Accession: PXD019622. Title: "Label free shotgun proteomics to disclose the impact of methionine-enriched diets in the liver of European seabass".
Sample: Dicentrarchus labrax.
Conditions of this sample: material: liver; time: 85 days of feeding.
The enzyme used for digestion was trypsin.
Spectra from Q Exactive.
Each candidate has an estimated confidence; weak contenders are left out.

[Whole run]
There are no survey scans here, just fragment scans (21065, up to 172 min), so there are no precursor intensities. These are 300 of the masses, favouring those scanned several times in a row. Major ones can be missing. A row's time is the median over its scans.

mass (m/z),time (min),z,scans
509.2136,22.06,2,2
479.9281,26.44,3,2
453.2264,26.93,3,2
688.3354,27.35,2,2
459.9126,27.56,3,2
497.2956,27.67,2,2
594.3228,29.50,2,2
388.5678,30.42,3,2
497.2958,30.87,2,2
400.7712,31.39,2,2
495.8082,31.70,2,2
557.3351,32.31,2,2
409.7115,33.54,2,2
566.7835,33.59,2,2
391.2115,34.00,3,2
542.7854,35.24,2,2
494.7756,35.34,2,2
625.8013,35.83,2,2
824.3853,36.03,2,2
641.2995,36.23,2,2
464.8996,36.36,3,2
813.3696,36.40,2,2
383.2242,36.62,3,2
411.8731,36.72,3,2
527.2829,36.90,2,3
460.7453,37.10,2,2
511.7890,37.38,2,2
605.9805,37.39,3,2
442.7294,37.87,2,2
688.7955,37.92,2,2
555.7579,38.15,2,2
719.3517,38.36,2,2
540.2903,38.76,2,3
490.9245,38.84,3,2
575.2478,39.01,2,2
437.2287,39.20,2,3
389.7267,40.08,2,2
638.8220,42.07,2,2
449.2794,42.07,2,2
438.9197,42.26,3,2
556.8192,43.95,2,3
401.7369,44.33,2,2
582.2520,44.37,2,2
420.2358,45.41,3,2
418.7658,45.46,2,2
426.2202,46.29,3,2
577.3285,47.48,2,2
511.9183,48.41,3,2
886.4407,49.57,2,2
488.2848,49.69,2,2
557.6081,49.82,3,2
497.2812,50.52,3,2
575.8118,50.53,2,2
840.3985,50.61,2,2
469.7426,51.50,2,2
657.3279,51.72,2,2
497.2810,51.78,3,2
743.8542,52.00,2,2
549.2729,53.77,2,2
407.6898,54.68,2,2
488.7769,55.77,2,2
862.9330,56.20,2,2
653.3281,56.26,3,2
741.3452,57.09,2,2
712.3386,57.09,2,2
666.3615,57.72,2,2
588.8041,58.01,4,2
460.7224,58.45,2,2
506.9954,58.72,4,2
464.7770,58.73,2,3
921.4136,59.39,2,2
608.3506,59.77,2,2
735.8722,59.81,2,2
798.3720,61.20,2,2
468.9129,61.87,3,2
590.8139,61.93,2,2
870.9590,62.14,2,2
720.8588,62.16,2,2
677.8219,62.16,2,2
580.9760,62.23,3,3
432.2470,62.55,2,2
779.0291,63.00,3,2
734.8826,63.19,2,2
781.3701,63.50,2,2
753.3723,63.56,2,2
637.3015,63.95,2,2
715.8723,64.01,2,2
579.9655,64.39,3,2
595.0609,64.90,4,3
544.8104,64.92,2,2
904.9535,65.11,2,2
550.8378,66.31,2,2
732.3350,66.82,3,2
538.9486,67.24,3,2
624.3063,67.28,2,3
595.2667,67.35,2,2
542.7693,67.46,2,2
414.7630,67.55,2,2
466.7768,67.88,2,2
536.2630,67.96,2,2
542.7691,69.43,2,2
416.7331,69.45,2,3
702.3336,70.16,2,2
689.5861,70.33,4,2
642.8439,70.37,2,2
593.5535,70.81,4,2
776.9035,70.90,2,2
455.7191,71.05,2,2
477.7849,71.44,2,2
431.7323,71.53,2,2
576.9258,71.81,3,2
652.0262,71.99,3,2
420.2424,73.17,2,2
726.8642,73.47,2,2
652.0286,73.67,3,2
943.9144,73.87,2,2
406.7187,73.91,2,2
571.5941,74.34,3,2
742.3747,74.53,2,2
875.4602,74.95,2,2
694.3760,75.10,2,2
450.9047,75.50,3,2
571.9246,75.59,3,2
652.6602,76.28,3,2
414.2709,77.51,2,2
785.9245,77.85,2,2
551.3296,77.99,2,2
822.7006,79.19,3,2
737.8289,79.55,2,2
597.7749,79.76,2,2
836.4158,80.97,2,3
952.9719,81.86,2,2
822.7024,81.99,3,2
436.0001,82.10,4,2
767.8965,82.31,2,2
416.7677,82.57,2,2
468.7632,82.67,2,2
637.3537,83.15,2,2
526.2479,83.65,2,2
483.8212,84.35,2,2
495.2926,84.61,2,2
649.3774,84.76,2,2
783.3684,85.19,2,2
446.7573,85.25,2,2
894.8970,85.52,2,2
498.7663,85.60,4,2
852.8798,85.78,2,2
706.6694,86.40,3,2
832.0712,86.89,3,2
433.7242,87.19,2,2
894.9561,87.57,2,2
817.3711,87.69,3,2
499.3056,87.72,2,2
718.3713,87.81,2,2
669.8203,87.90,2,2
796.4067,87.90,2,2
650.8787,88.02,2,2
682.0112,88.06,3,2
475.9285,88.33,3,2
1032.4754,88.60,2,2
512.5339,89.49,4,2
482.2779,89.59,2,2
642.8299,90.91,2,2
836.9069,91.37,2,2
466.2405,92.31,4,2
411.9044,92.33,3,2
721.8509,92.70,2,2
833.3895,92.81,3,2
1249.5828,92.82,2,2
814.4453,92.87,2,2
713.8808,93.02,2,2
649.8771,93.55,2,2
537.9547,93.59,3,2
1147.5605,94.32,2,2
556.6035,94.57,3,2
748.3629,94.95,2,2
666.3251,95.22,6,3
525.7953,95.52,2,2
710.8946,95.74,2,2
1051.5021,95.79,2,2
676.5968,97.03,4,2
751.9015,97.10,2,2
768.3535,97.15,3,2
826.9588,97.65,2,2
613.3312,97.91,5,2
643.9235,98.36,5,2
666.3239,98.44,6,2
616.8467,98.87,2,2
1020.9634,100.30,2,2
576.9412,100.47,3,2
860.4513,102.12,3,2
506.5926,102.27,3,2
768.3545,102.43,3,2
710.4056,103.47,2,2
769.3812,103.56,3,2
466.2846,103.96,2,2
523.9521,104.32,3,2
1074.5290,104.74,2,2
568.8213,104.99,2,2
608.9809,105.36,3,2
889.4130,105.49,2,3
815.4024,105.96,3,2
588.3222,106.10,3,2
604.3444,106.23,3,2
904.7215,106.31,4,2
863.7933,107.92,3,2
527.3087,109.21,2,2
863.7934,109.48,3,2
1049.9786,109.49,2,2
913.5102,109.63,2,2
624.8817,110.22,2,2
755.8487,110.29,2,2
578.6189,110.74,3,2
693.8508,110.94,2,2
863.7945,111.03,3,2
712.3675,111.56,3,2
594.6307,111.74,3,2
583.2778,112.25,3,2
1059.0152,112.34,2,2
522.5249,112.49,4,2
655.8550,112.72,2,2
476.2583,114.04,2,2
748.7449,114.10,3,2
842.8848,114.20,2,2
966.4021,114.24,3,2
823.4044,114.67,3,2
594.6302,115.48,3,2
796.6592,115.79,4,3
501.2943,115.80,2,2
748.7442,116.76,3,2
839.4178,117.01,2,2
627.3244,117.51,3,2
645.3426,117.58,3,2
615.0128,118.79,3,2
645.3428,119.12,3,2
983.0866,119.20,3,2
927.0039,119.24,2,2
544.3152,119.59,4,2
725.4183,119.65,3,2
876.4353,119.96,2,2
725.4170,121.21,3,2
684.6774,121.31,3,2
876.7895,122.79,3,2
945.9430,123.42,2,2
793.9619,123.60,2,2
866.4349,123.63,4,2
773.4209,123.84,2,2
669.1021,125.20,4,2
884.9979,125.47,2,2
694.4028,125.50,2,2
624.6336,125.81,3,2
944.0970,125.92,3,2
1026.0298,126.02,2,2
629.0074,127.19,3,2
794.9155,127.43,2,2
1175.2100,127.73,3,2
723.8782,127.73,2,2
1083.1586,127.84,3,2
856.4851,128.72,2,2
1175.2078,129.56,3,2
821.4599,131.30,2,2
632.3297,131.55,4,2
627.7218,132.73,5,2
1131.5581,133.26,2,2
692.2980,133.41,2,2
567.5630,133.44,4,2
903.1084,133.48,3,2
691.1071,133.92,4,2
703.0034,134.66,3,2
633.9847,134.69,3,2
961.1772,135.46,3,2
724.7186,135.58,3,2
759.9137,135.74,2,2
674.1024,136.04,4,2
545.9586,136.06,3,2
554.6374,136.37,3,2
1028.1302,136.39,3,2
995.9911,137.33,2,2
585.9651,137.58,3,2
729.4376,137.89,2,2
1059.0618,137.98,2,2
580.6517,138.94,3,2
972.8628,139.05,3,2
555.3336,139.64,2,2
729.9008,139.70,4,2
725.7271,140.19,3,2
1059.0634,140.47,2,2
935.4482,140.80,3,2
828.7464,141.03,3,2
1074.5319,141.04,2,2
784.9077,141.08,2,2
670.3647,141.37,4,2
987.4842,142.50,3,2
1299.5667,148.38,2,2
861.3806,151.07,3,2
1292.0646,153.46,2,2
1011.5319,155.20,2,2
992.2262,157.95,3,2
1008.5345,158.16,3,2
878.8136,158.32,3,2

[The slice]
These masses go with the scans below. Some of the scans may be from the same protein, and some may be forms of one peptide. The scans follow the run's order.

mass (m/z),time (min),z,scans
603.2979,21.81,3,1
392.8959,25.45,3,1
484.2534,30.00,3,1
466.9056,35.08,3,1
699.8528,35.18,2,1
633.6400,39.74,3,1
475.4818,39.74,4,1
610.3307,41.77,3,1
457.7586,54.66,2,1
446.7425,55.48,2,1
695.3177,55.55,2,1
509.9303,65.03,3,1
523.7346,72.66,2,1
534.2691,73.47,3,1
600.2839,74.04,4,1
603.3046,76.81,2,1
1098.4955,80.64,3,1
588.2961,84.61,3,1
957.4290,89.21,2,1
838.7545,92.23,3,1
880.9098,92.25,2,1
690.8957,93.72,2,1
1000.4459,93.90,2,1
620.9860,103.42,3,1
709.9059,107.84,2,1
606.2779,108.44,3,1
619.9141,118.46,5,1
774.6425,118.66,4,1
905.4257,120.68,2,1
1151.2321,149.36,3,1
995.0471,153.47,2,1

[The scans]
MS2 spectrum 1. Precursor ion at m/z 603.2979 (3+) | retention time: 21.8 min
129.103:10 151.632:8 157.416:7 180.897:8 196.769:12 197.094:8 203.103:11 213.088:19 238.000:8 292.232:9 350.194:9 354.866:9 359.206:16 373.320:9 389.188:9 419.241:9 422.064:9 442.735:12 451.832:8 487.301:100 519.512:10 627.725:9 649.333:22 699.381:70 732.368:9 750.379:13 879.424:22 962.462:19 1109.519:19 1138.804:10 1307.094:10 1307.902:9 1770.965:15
Ions assigned:
- y4, 487.301
- y6, 699.381
- b5, 649.333
- b7, 879.424
- b9, 1109.519
- b8-H2O, 962.462
- internal-PD, 213.088
- b6, 750.379
- y1-H2O, 129.103
- y6(2+), 350.194
- b6-H2O, 732.368
- b3, 419.241
Candidate peptides: {"RYVTETETEPDPSRK": "90%"}
Protein: NADH dehydrogenase [ubiquinone] 1 beta subcomplex subunit 7 (ndufb7, A0A8C4HX41)

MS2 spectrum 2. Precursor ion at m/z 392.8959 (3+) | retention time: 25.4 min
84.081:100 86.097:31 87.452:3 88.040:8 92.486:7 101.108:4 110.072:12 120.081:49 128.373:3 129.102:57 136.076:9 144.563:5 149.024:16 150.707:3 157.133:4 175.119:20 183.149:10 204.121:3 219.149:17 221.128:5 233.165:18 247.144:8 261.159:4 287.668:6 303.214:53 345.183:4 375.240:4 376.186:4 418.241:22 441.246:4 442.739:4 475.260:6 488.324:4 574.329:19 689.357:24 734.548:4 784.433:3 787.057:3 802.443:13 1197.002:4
Ions assigned:
- immonium K-NH3, 84.081
- y2, 303.214
- immonium F, 120.081
- immonium L/I, 86.097
- y6, 689.357
- y3, 418.241
- y1, 175.119
- y5, 574.329
- internal-FL-CO, 233.165
- internal-VF-CO, 219.149
- y7, 802.443
- internal-VF, 247.144
- immonium D, 88.040
- y5(2+), 287.668
- y8(2+), 475.260
- a1, 101.108
- b3, 375.240
- b4, 488.324
- y6(2+), 345.183
- internal-FL, 261.159
- internal-FLD, 376.186
- y7-H2O, 784.433
Candidate peptides: {"KVFLDGVDKR": "99%"}
Protein: ADP/ATP translocase (si:dkey-251i10.1, A0A8P4FVG4)

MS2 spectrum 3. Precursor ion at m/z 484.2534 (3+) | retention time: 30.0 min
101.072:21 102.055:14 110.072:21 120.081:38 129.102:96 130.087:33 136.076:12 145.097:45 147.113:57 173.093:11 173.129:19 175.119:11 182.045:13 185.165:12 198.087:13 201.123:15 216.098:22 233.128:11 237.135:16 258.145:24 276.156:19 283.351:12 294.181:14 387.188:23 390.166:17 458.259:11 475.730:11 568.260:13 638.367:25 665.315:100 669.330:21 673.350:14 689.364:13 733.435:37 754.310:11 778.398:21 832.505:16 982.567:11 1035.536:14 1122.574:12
Ions assigned:
- y5, 665.315
- y1-H2O, 129.102
- y1, 147.113
- y1-NH3, 130.087
- y2-H2O, 258.145
- y3-H2O, 387.188
- internal-SQ, 216.098
- y11(2+), 669.330
- immonium Q, 101.072
- y6, 778.398
- y2, 276.156
- a2, 173.129
- internal-PYE, 390.166
- b2, 201.123
- immonium E, 102.055
- y8, 1035.536
- b6, 673.350
- y4, 568.260
- internal-SQ-H2O, 198.087
- y9, 1122.574
- immonium Y, 136.076
- internal-SEKL, 458.259
Candidate peptides: {"LSQSEKLPYEEK": "99%"}
Protein: High mobility group protein B2 (hmgb2b, A0A8P4K544)

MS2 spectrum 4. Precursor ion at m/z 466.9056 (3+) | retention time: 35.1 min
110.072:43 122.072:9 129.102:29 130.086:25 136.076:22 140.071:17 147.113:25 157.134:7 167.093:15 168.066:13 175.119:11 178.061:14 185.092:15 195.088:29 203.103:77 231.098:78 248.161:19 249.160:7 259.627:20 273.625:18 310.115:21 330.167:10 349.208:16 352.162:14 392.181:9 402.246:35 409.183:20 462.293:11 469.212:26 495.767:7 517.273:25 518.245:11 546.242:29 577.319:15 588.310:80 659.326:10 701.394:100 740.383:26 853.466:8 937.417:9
Ions assigned:
- internal-TT, 203.103
- immonium H, 110.072
- b5, 546.242
- b2, 195.088
- y1-H2O, 129.102
- y6, 740.383
- b8(2+), 469.212
- y1-NH3, 130.086
- y1, 147.113
- immonium Y, 136.076
- b3, 310.115
- b4, 409.183
- y2, 248.161
- b5(2+), 273.625
- y3, 349.208
- y5, 577.319
- internal-TT-H2O, 185.092
- a2, 167.093
- internal-HDV, 352.162
- a5, 518.245
- y4, 462.293
- b6(2+), 330.167
- b6, 659.326
- b8, 937.417
- internal-LYD, 392.181
- y7, 853.466
- y8(2+), 495.767
Candidate peptides: {"GHDVHLYDITTK": "99%"}
Protein: Hemopexin (hpxb, A0A8C4HWD1)

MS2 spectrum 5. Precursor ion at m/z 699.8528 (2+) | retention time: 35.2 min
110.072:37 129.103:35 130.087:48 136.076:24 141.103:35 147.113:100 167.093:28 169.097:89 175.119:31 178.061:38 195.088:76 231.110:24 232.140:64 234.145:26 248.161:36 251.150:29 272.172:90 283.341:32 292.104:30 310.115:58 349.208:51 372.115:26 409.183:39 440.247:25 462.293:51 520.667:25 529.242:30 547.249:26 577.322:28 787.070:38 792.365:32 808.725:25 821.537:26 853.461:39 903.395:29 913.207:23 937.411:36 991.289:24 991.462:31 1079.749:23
Same neutral mass as scan 4, in a different charge state and at about the same time. The peaks in common include scan 4's b4, b8, y1, y2, y3, y4, y5 and y7.
Ions assigned:
- y1, 147.113
- b2, 195.088
- b3, 310.115
- y3, 349.208
- y4, 462.293
- y1-NH3, 130.087
- b4, 409.183
- y7, 853.461
- immonium H, 110.072
- y2, 248.161
- b8, 937.411
- y1-H2O, 129.103
- b3-H2O, 292.104
- internal-HLYD, 529.242
- internal-HL, 251.150
- a2, 167.093
- y5, 577.322
- immonium Y, 136.076
Candidate peptides: {"GHDVHLYDITTK": "99%"}
Protein: Hemopexin (hpxb, A0A8C4HWD1)

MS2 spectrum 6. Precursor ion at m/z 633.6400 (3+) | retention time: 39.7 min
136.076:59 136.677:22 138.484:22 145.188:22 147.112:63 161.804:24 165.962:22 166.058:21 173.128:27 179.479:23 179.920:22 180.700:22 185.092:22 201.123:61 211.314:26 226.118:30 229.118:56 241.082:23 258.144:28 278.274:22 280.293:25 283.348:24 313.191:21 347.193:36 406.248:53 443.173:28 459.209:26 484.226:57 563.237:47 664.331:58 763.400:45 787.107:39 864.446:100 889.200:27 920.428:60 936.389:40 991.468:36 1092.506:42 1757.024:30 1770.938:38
Ions assigned:
- y7, 864.446
- y1, 147.112
- a2, 201.123
- immonium Y, 136.076
- y5, 664.331
- b2, 229.118
- y3, 406.248
- y6, 763.400
- b8, 936.389
- internal-TVEE, 459.209
Candidate peptides: {"IDEDKDGYVTVEEMKK": "90%"}
Protein: Calumenin b (calub, A0A8C4IGT2)

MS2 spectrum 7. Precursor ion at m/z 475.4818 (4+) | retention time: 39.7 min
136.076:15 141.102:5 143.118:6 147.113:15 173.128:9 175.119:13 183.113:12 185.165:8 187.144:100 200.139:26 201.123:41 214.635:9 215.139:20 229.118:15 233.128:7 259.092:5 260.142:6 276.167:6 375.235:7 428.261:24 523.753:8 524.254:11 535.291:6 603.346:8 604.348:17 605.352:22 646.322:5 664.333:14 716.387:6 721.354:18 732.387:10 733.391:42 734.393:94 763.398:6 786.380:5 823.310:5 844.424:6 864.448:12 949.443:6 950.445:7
The same neutral mass as scan 6, in a different charge state and at about the same time. Recurring here: that scan's b2, y1, y5, y6 and y7.
Ions assigned:
- a2, 201.123
- b2, 229.118
- immonium Y, 136.076
- y1, 147.113
- y5, 664.333
- y7, 864.448
- y6, 763.398
- y4, 535.291
- y5-H2O, 646.322
Candidate peptides: {"IDEDKDGYVTVEEMKK": "90%"}
Protein: Calumenin b (calub, A0A8C4IGT2)

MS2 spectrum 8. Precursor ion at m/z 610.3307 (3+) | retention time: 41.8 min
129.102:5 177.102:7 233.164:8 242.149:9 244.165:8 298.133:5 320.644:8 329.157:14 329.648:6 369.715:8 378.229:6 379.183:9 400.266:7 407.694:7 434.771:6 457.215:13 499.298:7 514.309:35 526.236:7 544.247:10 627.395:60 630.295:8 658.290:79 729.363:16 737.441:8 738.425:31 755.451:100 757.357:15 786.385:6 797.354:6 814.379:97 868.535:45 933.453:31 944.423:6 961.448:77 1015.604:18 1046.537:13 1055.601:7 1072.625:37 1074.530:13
Ions assigned:
- y6, 755.451
- b8, 814.379
- b6, 658.290
- b9, 961.448
- y5, 627.395
- y7, 868.535
- y9, 1072.625
- y4, 514.309
- y6-NH3, 738.425
- a9, 933.453
- y8, 1015.604
- a7, 729.363
- b7, 757.357
- b3, 329.157
- b4, 457.215
- a10, 1046.537
- b10, 1074.530
- b5, 544.247
- b7(2+), 379.183
- internal-IQ, 242.149
- y2, 244.165
- y6-NH3(2+), 369.715
- a6, 630.295
- b6-H2O(2+), 320.644
- b5-H2O, 526.236
- b8(2+), 407.694
- y9-NH3, 1055.601
- y3, 400.266
- b8-NH3, 797.354
- a8, 786.385
- y7(2+), 434.771
- b9-NH3, 944.423
- y6(2+), 378.229
- b6(2+), 329.648
- y1-H2O, 129.102
Candidate peptides: {"RGDQSNVGFIQLNRPK": "99%"}
Protein: Enoyl-CoA hydratase, mitochondrial (echs1, A0A8C4DBT5)

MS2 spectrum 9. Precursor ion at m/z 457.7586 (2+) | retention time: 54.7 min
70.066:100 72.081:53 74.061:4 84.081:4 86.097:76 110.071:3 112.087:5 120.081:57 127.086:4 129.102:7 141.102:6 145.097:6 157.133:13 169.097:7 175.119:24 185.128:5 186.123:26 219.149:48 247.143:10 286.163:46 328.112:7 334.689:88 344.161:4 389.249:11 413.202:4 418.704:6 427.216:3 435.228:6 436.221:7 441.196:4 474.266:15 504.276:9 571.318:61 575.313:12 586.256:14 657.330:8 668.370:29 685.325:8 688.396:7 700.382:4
Ions assigned:
- immonium P, 70.066
- y6(2+), 334.689
- immonium L/I, 86.097
- y5, 571.318
- immonium F, 120.081
- immonium V, 72.081
- a2, 219.149
- y5(2+), 286.163
- y6, 668.370
- y1, 175.119
- y4, 474.266
- b2, 247.143
- immonium R-NH3, 112.087
Candidate peptides: {"FVPPGLER": "95%"}
Protein: NAD(P)H-hydrate epimerase (APOA1BP, A0A8C4ER03)

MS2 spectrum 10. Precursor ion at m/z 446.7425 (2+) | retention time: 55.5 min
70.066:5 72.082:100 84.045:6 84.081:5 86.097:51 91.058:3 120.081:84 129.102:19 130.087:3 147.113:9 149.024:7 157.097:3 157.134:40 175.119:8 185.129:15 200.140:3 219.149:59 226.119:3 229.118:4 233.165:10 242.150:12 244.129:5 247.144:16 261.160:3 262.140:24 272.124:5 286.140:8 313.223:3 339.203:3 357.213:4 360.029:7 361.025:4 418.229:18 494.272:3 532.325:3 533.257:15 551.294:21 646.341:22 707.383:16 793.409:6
Ions assigned:
- immonium V, 72.082
- immonium F, 120.081
- a2, 219.149
- immonium L/I, 86.097
- y2, 262.140
- y6, 646.341
- y1-H2O, 129.102
- y4, 418.229
- b2, 247.144
- y5, 533.257
- internal-FL-CO, 233.165
- y1, 147.113
- internal-LDG, 286.140
- y7, 793.409
- internal-DGV, 272.124
- immonium K-NH3, 84.081
- y2-H2O, 244.129
- internal-LD, 229.118
- internal-GV, 157.097
- internal-FL, 261.160
- y1-NH3, 130.087
Candidate peptides: {"VFLDGVDK": "99%"}
Protein: ADP/ATP translocase (si:dkey-251i10.1, A0A8P4FVG4)
Likely co-fragmented peptide: AIGVGFATR, charge 2, m/z 446.26; its peaks: y1 175.119, b2 185.129, b3 242.150, y4 494.272, y5 551.294, y7 707.383

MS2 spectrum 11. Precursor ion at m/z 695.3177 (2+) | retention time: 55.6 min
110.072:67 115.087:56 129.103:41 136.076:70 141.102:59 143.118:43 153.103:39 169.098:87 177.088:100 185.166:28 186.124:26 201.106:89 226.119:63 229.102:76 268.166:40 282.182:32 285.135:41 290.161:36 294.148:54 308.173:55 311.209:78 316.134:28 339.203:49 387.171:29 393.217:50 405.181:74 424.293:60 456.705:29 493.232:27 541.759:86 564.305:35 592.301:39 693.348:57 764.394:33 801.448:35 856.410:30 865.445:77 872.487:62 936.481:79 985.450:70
Ions assigned:
- y2, 177.088
- b9(2+), 541.759
- y4, 405.181
- b8, 985.450
- immonium Y, 136.076
- immonium H, 110.072
- b6, 693.348
- b3, 308.173
- a2, 143.118
- b5, 592.301
- b2-H2O, 153.103
- b3-H2O, 290.161
- a5, 564.305
- b7, 856.410
- y4-H2O, 387.171
- internal-PMS, 316.134
- b8(2+), 493.232
Candidate peptides: {"GIHFHTYEPMSA": "99%"}
Protein: 15-hydroxyprostaglandin dehydrogenase [NAD(+)] (hpgd, A0A8P4K058)
Likely co-fragmented peptide: LGPALATGNTVVM(+15.99)K, charge 2, m/z 694.38; its peaks: b3 268.166, y2 294.148, b4 339.203, y3 393.217, y7 764.394, y8 865.445, y9 936.481

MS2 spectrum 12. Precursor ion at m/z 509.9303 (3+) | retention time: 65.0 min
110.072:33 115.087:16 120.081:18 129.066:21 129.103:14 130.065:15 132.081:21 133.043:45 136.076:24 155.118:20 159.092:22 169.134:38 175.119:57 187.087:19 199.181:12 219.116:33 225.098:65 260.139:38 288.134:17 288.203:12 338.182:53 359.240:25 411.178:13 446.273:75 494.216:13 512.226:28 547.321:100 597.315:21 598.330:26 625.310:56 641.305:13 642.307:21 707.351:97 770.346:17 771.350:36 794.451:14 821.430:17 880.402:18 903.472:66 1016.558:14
Ions assigned:
- y5, 547.321
- y6, 707.351
- y4, 446.273
- y8, 903.472
- internal-SH, 225.098
- y1, 175.119
- b5, 625.310
- internal-SHL, 338.182
- immonium C(cam), 133.043
- a2, 260.139
- immonium H, 110.072
- b4, 512.226
- y3, 359.240
- immonium W, 159.092
- a5, 597.315
- b2, 288.134
- b7, 821.430
- y9, 1016.558
- b4-H2O, 494.216
- internal-WSH, 411.178
- y2, 288.203
Candidate peptides: {"TWSHLPVC(+57.02)TSALR": "99%"}
Protein: Hemopexin (hpxb, A0A8C4HWD1)

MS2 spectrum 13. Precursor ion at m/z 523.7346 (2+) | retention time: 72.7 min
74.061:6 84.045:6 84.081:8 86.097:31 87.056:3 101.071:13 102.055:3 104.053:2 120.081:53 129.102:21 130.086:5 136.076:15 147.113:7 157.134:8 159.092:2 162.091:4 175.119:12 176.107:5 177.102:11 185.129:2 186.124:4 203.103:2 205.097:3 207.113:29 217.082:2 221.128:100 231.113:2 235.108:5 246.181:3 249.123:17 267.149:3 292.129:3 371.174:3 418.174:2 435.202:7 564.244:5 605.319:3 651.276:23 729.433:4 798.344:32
Ions assigned:
- a2, 221.128
- immonium F, 120.081
- y6, 798.344
- internal-FS-CO, 207.113
- y5, 651.276
- b2, 249.123
- y1, 175.119
- y3, 435.202
- a1, 74.061
- immonium E-H2O, 84.045
- internal-FS, 235.108
- y4, 564.244
- immonium E, 102.055
- immonium M, 104.053
- b2-H2O, 231.113
- y3-NH3, 418.174
- internal-SE, 217.082
Candidate peptides: {"TFFSEMER": "99%"}
Protein: Proliferation-associated 2G4, b (A0A8C4ETN3)

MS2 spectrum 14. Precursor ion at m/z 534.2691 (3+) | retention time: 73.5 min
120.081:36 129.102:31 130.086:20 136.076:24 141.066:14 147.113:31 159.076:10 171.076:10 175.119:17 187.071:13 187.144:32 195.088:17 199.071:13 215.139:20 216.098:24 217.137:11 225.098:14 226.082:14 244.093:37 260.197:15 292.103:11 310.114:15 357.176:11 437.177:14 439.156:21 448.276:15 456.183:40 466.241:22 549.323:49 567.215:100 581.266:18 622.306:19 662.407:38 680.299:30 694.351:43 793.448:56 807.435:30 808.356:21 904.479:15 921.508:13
Ions assigned:
- y5, 694.351
- b2, 244.093
- y6, 807.435
- a2, 216.098
- immonium Y, 136.076
- y3, 466.241
- y10(2+), 622.306
- y4, 581.266
- y1, 175.119
- internal-PDSH, 437.177
- b2-H2O, 226.082
- b3, 357.176
Candidate peptides: {"NEIPDSHILDQYR isolated at M+1": "90%"}
Protein: Cystathionine beta-synthase (LOC127378551, A0A8C4F3S7)

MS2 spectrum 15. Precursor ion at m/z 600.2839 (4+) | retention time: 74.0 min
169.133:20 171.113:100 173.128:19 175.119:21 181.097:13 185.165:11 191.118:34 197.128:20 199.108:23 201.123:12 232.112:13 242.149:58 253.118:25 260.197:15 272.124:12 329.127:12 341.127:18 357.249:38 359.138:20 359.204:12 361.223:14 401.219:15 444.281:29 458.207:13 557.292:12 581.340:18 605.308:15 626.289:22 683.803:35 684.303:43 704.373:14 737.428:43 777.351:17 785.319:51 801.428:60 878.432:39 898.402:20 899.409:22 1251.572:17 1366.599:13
Ions assigned:
- b2, 171.113
- b3, 242.149
- y11(2+) iso1, 684.303
- y7, 878.432
- y3, 357.249
- y11(2+), 683.803
- y4, 444.281
- y10(2+), 626.289
- internal-PTC(+57.02), 359.138
- y5, 581.340
- internal-PTC(+57.02)-H2O, 341.127
- y10, 1251.572
- y2, 260.197
- internal-PTC(+57.02)V, 458.207
- y11, 1366.599
Candidate peptides: {"GIAFPTC(+57.02)VSVN(+0.98)NC(+57.02)VC(+57.02)HHSPLK": "90%"}
Protein: Proliferation-associated 2G4, b (A0A8C4ETN3)

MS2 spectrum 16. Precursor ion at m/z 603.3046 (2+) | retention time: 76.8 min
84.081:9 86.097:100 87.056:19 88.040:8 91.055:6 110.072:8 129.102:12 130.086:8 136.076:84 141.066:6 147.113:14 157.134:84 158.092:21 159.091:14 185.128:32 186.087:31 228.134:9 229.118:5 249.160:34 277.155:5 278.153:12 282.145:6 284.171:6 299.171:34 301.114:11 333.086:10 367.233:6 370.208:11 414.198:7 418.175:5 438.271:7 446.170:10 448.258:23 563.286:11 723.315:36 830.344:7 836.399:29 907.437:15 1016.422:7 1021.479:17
Ions assigned:
- immonium L/I, 86.097
- a2, 157.134
- y6, 723.315
- b3, 299.171
- b2, 185.128
- internal-NA, 186.087
- y7, 836.399
- y4, 448.258
- internal-NA-CO, 158.092
- immonium N, 87.056
- y9, 1021.479
- y8, 907.437
- y1, 147.113
- y2, 278.153
- y1-H2O, 129.102
- b4, 370.208
- y5, 563.286
- internal-C(+57.02)DG, 333.086
- internal-LC(+57.02)DG, 446.170
- immonium K-NH3, 84.081
- internal-LN, 228.134
- y1-NH3, 130.086
- immonium D, 88.040
- y5(2+), 282.145
Candidate peptides: {"ALNALC(+57.02)DGLMK": "99%"}
Protein: Enoyl-CoA hydratase, mitochondrial (echs1, A0A8C4DBT5)

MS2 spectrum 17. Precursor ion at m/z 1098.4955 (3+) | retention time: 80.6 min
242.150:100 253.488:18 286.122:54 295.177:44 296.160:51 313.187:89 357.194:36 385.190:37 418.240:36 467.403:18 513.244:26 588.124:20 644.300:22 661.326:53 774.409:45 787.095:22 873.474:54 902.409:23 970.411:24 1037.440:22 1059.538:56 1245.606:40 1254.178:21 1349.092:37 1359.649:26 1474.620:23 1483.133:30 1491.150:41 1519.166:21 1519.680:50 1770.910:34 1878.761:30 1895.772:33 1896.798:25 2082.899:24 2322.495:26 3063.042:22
Ions assigned:
- b2, 242.150
- b3, 313.187
- y9, 1059.538
- internal-PGM, 286.122
- y7, 873.474
- y5, 661.326
- b3-NH3, 296.160
- y13, 1519.680
- y6, 774.409
- b3-H2O, 295.177
- y26(2+), 1491.150
- y11, 1245.606
- internal-PGMV, 385.190
- y3, 418.240
- y16, 1895.772
- y16-NH3, 1878.761
- y12, 1359.649
- internal-PGMVQ, 513.244
- y5-NH3, 644.300
Candidate peptides: {"QLAPGMVQQMQSVC(+57.02)TDC(+57.02)NGEGEVINEKDR": "90%"}
Protein: DnaJ homolog subfamily A member 2 (dnaja2b, A0A8C4IER4)

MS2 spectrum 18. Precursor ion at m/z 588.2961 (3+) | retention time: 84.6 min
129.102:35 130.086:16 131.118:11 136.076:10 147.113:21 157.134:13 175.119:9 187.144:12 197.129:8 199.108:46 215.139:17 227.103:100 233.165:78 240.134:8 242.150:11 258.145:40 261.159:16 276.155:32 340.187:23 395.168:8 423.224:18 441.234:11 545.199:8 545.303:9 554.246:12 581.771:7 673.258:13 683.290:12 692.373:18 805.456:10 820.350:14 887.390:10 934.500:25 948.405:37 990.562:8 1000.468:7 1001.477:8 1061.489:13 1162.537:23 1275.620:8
Ions assigned:
- internal-PE, 227.103
- a2, 233.165
- internal-PE-CO, 199.108
- y2-H2O, 258.145
- y8, 948.405
- y1-H2O, 129.102
- y2, 276.155
- y10, 1162.537
- internal-LPE, 340.187
- y1, 147.113
- internal-IT, 215.139
- y1-NH3, 130.086
- b2, 261.159
- y6, 820.350
- y9, 1061.489
- internal-IT-CO, 187.144
- y5, 683.290
- y4, 554.246
- internal-PEIT, 441.234
- internal-IGA, 242.150
- immonium Y, 136.076
- internal-IT-H2O, 197.129
- internal-GAHE, 395.168
- y11, 1275.620
- internal-HEYD, 545.199
- y10(2+), 581.771
Candidate peptides: {"FLPEITIGAHEYDEK isolated at M+1": "99%"}
Protein: NADH dehydrogenase [ubiquinone] 1 alpha subcomplex subunit 10, mitochondrial (ndufa10, A0A8P4GQC3)

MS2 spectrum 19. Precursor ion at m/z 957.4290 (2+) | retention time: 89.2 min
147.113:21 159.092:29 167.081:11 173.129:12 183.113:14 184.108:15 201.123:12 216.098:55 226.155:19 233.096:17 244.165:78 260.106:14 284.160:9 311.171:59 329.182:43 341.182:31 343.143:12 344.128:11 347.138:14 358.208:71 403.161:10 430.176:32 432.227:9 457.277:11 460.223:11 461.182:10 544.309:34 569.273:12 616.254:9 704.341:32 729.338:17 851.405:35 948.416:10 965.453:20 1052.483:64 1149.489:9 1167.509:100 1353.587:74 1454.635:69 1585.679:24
Ions assigned:
- y10, 1167.509
- y2, 244.165
- y11, 1353.587
- y3, 358.208
- y12, 1454.635
- y9, 1052.483
- b3-H2O, 311.171
- internal-SQ, 216.098
- b3, 329.182
- y7, 851.405
- y5, 544.309
- y6, 704.341
- y3-NH3, 341.182
- immonium W, 159.092
- y13, 1585.679
- y1, 147.113
- y8, 965.453
- y2-H2O, 226.155
- internal-MT, 233.096
- b6-H2O, 729.338
- internal-QM, 260.106
- b2-H2O, 183.113
- internal-SQM, 347.138
- a2, 173.129
- b2, 201.123
- b4, 460.223
- y4, 457.277
- internal-C(+57.02)SVN, 461.182
- internal-TWD, 403.161
- precursor-H2O(2+), 948.416
- a4, 432.227
- y10-H2O, 1149.489
Candidate peptides: {"ISQMTWDSNFC(+57.02)SVNPK": "99%"}
Protein: Coronin (coro1a, A0A8C4ERZ8)

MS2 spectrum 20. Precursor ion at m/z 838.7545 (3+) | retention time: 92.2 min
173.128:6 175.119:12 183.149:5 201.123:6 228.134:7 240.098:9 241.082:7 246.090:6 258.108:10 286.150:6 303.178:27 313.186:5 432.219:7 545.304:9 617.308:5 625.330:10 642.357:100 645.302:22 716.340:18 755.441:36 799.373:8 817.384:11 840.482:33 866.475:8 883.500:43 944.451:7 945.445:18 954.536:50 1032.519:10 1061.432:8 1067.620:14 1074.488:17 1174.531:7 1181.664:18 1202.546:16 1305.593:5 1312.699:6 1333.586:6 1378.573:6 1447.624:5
Ions assigned:
- y5, 642.357
- y8, 954.536
- y7, 883.500
- y6, 755.441
- y2, 303.178
- b5, 645.302
- y10, 1181.664
- b6, 716.340
- b8, 945.445
- b9, 1074.488
- b10, 1202.546
- y9, 1067.620
- y1, 175.119
- b7, 817.384
- internal-QE, 258.108
- y5-NH3, 625.330
- internal-QE-H2O, 240.098
- y4, 545.304
- b7-H2O, 799.373
- y7-NH3, 866.475
- internal-NL, 228.134
- y3, 432.219
- internal-MN, 246.090
- b2, 286.150
- b11, 1333.586
- y11, 1312.699
- internal-LAQ, 313.186
- b12, 1447.624
- a5, 617.308
- a11, 1305.593
Candidate peptides: {"EREMVATQEQMNLAQLPLEQR": "99%"}
Protein: NADH dehydrogenase [ubiquinone] 1 beta subcomplex subunit 7 (ndufb7, A0A8C4HX41)

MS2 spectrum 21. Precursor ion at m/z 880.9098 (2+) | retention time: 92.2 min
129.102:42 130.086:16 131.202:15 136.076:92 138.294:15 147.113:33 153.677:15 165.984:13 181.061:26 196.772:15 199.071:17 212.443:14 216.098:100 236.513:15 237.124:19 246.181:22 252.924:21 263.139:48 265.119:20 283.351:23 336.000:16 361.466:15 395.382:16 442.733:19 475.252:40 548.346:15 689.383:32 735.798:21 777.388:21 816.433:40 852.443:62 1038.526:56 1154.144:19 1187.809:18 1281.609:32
Ions assigned:
- b2, 216.098
- immonium Y, 136.076
- y7, 852.443
- y8, 1038.526
- y1-H2O, 129.102
- y4, 475.252
- y1, 147.113
- y6, 689.383
- y10, 1281.609
- y2, 246.181
- internal-YT, 265.119
- internal-YT-CO, 237.124
- b2-NH3, 199.071
- y1-NH3, 130.086
Candidate peptides: {"SQYTDQWYTLNDVK": "99%"}
Protein: Extended synaptotagmin-1 (esyt1b, A0A8C4HT70)

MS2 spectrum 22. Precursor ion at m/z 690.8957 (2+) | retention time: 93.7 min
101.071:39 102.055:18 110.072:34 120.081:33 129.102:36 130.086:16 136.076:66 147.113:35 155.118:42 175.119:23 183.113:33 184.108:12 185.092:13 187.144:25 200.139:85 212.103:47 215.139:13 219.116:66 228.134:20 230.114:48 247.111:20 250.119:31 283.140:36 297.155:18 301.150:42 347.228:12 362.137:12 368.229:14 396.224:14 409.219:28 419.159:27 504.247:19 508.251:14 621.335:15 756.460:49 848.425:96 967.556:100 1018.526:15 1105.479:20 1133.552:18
Ions assigned:
- y9, 967.556
- y7, 756.460
- b2, 230.114
- b2-H2O, 212.103
- b3, 301.150
- a1, 101.071
- b3-H2O, 283.140
- y1-H2O, 129.102
- y1, 147.113
- internal-PAQ, 297.155
- y1-NH3, 130.086
- internal-PNPAQI, 621.335
- internal-PNPAQ, 508.251
- b4-H2O, 396.224
- y3, 347.228
Candidate peptides: {"QTALPNPAQILSK": "99%"}
Protein: NADH dehydrogenase [ubiquinone] 1 beta subcomplex subunit 10 (ndufb10, A0A8C4ETK5)

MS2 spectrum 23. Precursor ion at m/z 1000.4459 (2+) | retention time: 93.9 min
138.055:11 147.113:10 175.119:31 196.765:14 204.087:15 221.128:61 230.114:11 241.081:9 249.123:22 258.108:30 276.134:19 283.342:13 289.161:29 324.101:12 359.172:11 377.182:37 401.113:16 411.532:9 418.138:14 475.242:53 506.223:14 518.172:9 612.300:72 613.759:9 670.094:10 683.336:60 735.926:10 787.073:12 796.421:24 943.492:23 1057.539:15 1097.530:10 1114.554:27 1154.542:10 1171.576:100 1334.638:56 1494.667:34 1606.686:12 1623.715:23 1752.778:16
Ions assigned:
- y10, 1171.576
- y4, 612.300
- a2, 221.128
- y5, 683.336
- y11, 1334.638
- y3, 475.242
- b3, 377.182
- y12, 1494.667
- y1, 175.119
- internal-QE, 258.108
- y2, 289.161
- y9, 1114.554
- y6, 796.421
- y7, 943.492
- y13, 1623.715
- b2, 249.123
- internal-FQ, 276.134
- y8, 1057.539
- internal-QEC(+57.02), 418.138
- b4, 506.223
- y13-NH3, 1606.686
- internal-C(+57.02)Y, 324.101
- internal-QE-CO, 230.114
- b3-H2O, 359.172
- y9-NH3, 1097.530
- y10-NH3, 1154.542
Candidate peptides: {"TFQEC(+57.02)YGGNFLAHWNR": "99%"}
Protein: Enoyl-CoA hydratase, mitochondrial (echs1, A0A8C4DBT5)

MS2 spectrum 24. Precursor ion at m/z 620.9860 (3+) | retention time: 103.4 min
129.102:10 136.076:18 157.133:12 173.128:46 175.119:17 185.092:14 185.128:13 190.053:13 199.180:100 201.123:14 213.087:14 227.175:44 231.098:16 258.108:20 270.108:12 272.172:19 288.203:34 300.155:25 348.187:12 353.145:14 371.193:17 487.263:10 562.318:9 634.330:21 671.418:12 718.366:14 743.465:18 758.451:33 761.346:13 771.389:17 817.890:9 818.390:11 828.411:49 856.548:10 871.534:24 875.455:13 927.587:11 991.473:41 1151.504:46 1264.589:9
Ions assigned:
- a2, 199.180
- y7, 828.411
- y9, 1151.504
- b2, 227.175
- y8, 991.473
- internal-LAD, 300.155
- y5, 634.330
- internal-ADA, 258.108
- y2, 272.172
- immonium Y, 136.076
- y6, 771.389
- y1, 175.119
- internal-LADA, 371.193
- y13(2+), 761.346
- internal-LA, 185.128
- internal-LA-CO, 157.133
- y14(2+) iso1, 818.390
- y10, 1264.589
- y14(2+), 817.890
Candidate peptides: {"LILADALC(+57.02)YGHTFNPR": "98%"}
Protein: Cytosol aminopeptidase (lap3, A0A8P4GE50)

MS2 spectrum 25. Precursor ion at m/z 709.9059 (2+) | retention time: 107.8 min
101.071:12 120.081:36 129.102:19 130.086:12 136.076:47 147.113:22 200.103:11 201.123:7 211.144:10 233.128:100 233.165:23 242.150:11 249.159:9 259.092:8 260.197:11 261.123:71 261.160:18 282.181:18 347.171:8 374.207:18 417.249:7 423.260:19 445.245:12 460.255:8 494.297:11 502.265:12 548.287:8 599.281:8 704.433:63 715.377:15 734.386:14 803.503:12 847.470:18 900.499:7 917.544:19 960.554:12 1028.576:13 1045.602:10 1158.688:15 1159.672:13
Ions assigned:
- a2, 233.128
- b2, 261.123
- y6, 704.433
- immonium Y, 136.076
- y1, 147.113
- y3, 423.260
- y8, 917.544
- y1-H2O, 129.102
- b3, 374.207
- internal-PLA, 282.181
- b6, 715.377
- y10, 1158.688
- y9-NH3, 1028.576
- immonium Q, 101.071
- y1-NH3, 130.086
- b4, 502.265
- y7, 803.503
- internal-PLAY, 445.245
- y2, 260.197
- y4, 494.297
- internal-LQ, 242.150
- y9, 1045.602
- internal-PL, 211.144
- b5-NH3, 599.281
Candidate peptides: {"PYLQNVPLAYLK": "99%"}
Protein: NADH dehydrogenase [ubiquinone] 1 alpha subcomplex subunit 10, mitochondrial (ndufa10, A0A8P4GQC3)

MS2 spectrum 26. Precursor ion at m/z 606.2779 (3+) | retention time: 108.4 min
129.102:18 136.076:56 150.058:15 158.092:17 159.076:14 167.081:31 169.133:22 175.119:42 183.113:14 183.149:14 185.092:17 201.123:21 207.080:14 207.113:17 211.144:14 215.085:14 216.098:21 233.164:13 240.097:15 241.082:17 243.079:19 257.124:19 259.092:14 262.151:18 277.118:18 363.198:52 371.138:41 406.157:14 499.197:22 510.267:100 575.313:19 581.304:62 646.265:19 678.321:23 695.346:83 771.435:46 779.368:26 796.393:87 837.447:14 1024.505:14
Ions assigned:
- y4, 510.267
- y7, 796.393
- y6, 695.346
- y5, 581.304
- y3, 363.198
- y1, 175.119
- b3-H2O, 371.138
- y7-NH3, 779.368
- y6-NH3, 678.321
- b4-H2O, 499.197
- internal-TN, 216.098
- internal-VT, 201.123
- b2-H2O, 243.079
- b5-H2O, 646.265
- internal-QQ, 257.124
- y2, 262.151
- internal-FE, 277.118
- internal-EE-H2O, 241.082
- y1-NH3, 158.092
- y9, 1024.505
- internal-FEE, 406.157
- internal-EE, 259.092
- internal-VT-H2O, 183.113
Candidate peptides: {"EMQQFEEVTNAFTSR": "99%"}
Protein: NADH dehydrogenase [ubiquinone] 1 beta subcomplex subunit 10 (ndufb10, A0A8C4ETK5)

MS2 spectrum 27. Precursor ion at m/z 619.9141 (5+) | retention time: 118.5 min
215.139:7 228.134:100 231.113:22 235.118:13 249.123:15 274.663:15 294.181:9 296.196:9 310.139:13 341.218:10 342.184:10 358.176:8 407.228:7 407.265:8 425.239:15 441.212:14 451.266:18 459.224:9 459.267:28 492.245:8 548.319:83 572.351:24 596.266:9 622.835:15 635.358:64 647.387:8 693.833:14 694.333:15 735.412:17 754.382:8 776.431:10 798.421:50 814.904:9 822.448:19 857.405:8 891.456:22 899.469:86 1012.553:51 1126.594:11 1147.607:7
Ions assigned:
- y4, 548.319
- y7, 891.456
- y3, 451.266
- a2, 249.123
- y4(2+), 274.663
- b12-H2O(2+) iso1, 694.333
- b12-H2O(2+), 693.833
- y6, 776.431
- b4-H2O, 459.224
- y13(2+), 754.382
- b3-H2O, 358.176
- y5, 647.387
Candidate peptides: {"EFVTAPHWAHLDIAGVMSNKDEVPYLR": "60%", "something unlisted": "40%"}
Protein: Cytosol aminopeptidase (lap3, A0A8P4GE50), if the peptide is right
Likely co-fragmented peptide: LNITYPMLFK, charge 2, m/z 620.34; its peaks: b2 228.134, y2 294.181, b3 341.218, y3 407.265, y5 635.358, y6 798.421, y7 899.469, y8 1012.553, y9 1126.594

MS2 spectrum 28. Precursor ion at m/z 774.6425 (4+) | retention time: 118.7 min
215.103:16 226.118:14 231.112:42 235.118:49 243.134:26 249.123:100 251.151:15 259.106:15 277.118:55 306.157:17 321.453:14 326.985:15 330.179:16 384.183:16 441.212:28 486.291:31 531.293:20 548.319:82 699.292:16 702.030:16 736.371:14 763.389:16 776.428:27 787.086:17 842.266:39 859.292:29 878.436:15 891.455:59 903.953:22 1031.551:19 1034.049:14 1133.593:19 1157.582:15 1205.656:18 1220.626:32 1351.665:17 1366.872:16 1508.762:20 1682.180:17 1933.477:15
Ions assigned:
- a2, 249.123
- y4, 548.319
- y7, 891.455
- b2, 277.118
- internal-PH, 235.118
- y10, 1220.626
- y6, 776.428
- y16(2+), 903.953
- y4-NH3, 531.293
- y9, 1133.593
- internal-APH, 306.157
- y11, 1351.665
- internal-SNK, 330.179
- internal-HL, 251.151
- y20(2+), 1157.582
- b2-H2O, 259.106
Candidate peptides: {"EFVTAPHWAHLDIAGVMSNKDEVPYLR": "90%"}
Protein: Cytosol aminopeptidase (lap3, A0A8P4GE50)

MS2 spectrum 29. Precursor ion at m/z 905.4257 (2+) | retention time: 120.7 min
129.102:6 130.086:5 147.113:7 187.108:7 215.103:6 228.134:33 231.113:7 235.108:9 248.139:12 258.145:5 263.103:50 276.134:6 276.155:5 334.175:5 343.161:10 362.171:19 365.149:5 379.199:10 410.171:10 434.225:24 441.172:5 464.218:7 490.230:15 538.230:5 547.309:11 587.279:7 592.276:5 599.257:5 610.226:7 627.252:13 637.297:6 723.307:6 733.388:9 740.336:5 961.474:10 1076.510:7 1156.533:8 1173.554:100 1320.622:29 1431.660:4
Ions assigned:
- y10, 1173.554
- b2, 263.103
- internal-VQ, 228.134
- y11, 1320.622
- y4, 434.225
- b3, 362.171
- b4, 490.230
- internal-PDNNW, 627.252
- internal-QF-CO, 248.139
- y5, 547.309
- internal-DVQ, 343.161
- y8, 961.474
- a2, 235.108
- y6, 733.388
- y10-NH3, 1156.533
- internal-DV-CO, 187.108
- y1, 147.113
- y9, 1076.510
- y10(2+), 587.279
- y1-H2O, 129.102
- internal-DV, 215.103
- internal-QF, 276.134
- b5, 637.297
- internal-PDNN, 441.172
- y1-NH3, 130.086
- internal-PDNNWI, 740.336
- y2-H2O, 258.145
- a3, 334.175
- y2, 276.155
- y12-NH3, 1431.660
Candidate peptides: {"FDVQFPDNNWISAEK": "99%"}
Protein: DnaJ homolog subfamily A member 2 (dnaja2b, A0A8C4IER4)

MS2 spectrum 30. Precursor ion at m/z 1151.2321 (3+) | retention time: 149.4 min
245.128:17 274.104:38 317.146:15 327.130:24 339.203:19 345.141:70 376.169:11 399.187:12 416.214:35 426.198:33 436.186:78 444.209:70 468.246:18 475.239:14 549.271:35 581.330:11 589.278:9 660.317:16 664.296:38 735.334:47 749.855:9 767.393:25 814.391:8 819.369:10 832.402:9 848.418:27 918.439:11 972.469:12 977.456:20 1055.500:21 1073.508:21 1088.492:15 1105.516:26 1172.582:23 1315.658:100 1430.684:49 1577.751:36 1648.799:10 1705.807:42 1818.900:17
Ions assigned:
- y11, 1315.658
- y3, 436.186
- b5, 444.209
- b4, 345.141
- y12, 1430.684
- y6, 735.334
- y15, 1705.807
- b3, 274.104
- y5, 664.296
- y13, 1577.751
- y4, 549.271
- a5, 416.214
- b5-H2O, 426.198
- y7, 848.418
- y9, 1105.516
- b4-H2O, 327.130
- y8, 977.456
- internal-PIQ, 339.203
- internal-PIQE, 468.246
- y16, 1818.900
- internal-PF, 245.128
- internal-PFMVNA, 660.317
- a4, 317.146
- y9-NH3, 1088.492
- internal-VPFM, 475.239
- internal-PIQEI, 581.330
- b9, 918.439
- internal-PFM, 376.169
- y14, 1648.799
- b8, 819.369
- internal-PFMVN, 589.278
Candidate peptides: {"SEGAVPFMVNATAGTTVLGAFDPIQEIADIC(+57.02)EK": "99%"}
Protein: Glutamate decarboxylase-like protein 1 (LOC127367357, A0A8C4ERH6)

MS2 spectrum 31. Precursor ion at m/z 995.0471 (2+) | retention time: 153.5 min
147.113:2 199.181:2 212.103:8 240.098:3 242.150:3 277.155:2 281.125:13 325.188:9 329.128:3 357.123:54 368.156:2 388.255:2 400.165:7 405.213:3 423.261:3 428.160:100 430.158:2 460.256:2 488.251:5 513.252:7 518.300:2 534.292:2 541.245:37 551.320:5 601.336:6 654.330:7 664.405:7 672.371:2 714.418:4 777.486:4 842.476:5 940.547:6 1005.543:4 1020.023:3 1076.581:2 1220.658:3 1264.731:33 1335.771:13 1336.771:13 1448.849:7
Ions assigned: no ion series assigned
Candidate peptides: not identified

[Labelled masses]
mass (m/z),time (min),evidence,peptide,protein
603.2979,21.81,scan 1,RYVTETETEPDPSRK,ndufb7
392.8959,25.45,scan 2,KVFLDGVDKR,si:dkey-251i10.1
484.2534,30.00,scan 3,LSQSEKLPYEEK,hmgb2b
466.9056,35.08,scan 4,GHDVHLYDITTK,hpxb
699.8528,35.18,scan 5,GHDVHLYDITTK,hpxb
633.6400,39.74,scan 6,IDEDKDGYVTVEEMKK,calub
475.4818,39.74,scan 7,IDEDKDGYVTVEEMKK,calub
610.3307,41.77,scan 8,RGDQSNVGFIQLNRPK,echs1
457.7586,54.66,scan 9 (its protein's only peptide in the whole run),FVPPGLER,APOA1BP (rests on one peptide)
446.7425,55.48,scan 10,VFLDGVDK,si:dkey-251i10.1
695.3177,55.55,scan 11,GIHFHTYEPMSA,hpgd
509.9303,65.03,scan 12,TWSHLPVC(+57.02)TSALR,hpxb
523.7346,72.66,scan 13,TFFSEMER,"Proliferation-associated 2G4, b (A0A8C4ETN3)"
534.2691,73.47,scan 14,NEIPDSHILDQYR isolated at M+1,Cystathionine beta-synthase (A0A8C4F3S7)
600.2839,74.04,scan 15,GIAFPTC(+57.02)VSVN(+0.98)NC(+57.02)VC(+57.02)HHSPLK,"Proliferation-associated 2G4, b (A0A8C4ETN3)"
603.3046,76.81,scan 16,ALNALC(+57.02)DGLMK,echs1
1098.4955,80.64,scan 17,QLAPGMVQQMQSVC(+57.02)TDC(+57.02)NGEGEVINEKDR,dnaja2b
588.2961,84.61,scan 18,FLPEITIGAHEYDEK isolated at M+1,ndufa10
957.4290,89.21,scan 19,ISQMTWDSNFC(+57.02)SVNPK,coro1a
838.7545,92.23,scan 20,EREMVATQEQMNLAQLPLEQR,ndufb7
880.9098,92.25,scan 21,SQYTDQWYTLNDVK,esyt1b
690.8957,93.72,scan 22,QTALPNPAQILSK,ndufb10
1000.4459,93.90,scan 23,TFQEC(+57.02)YGGNFLAHWNR,echs1
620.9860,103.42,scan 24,LILADALC(+57.02)YGHTFNPR,lap3
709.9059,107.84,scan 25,PYLQNVPLAYLK,ndufa10
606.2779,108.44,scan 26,EMQQFEEVTNAFTSR,ndufb10
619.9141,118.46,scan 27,EFVTAPHWAHLDIAGVMSNKDEVPYLR (uncertain),"lap3, if the peptide is right"
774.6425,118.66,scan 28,EFVTAPHWAHLDIAGVMSNKDEVPYLR,lap3
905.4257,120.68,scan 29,FDVQFPDNNWISAEK,dnaja2b
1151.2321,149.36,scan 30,SEGAVPFMVNATAGTTVLGAFDPIQEIADIC(+57.02)EK,Glutamate decarboxylase-like protein 1 (A0A8C4ERH6)
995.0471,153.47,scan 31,unknown,-

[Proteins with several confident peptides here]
- Scans 1 and 20: 2 peptides of NADH dehydrogenase [ubiquinone] 1 beta subcomplex subunit 7 (ndufb7, A0A8C4HX41). These scans cover residues 8-22 and 36-56 of its 122 residues.
- Scans 2 and 10: 2 peptides of ADP/ATP translocase (si:dkey-251i10.1, A0A8P4FVG4). These scans cover residues 99-108 of its 300 residues.
- Scans 4, 5 and 12: 2 peptides of Hemopexin (hpxb, A0A8C4HWD1). These scans cover residues 180-191 and 197-209 of its 449 residues.
- Scans 8, 16 and 23: 3 peptides of Enoyl-CoA hydratase, mitochondrial (echs1, A0A8C4DBT5). These scans cover residues 67-93 and 133-148 of its 316 residues.
- Scans 13 and 15: 2 peptides of Proliferation-associated 2G4, b (A0A8C4ETN3). These scans cover residues 46-66 and 234-241 of its 349 residues.
- Scans 17 and 29: 2 peptides of DnaJ homolog subfamily A member 2 (dnaja2b, A0A8C4IER4). These scans cover residues 174-202 and 334-348 of its 412 residues.
- Scans 18 and 25: 2 peptides of NADH dehydrogenase [ubiquinone] 1 alpha subcomplex subunit 10, mitochondrial (ndufa10, A0A8P4GQC3). These scans cover residues 224-235 and 313-327 of its 355 residues.
- Scans 22 and 26: 2 peptides of NADH dehydrogenase [ubiquinone] 1 beta subcomplex subunit 10 (ndufb10, A0A8C4ETK5). These scans cover residues 23-35 and 128-142 of its 171 residues.
- Scans 24 and 28: 2 peptides of Cytosol aminopeptidase (lap3, A0A8P4GE50). These scans cover residues 368-383 and 470-496 of its 518 residues. Scan 27 may belong here too.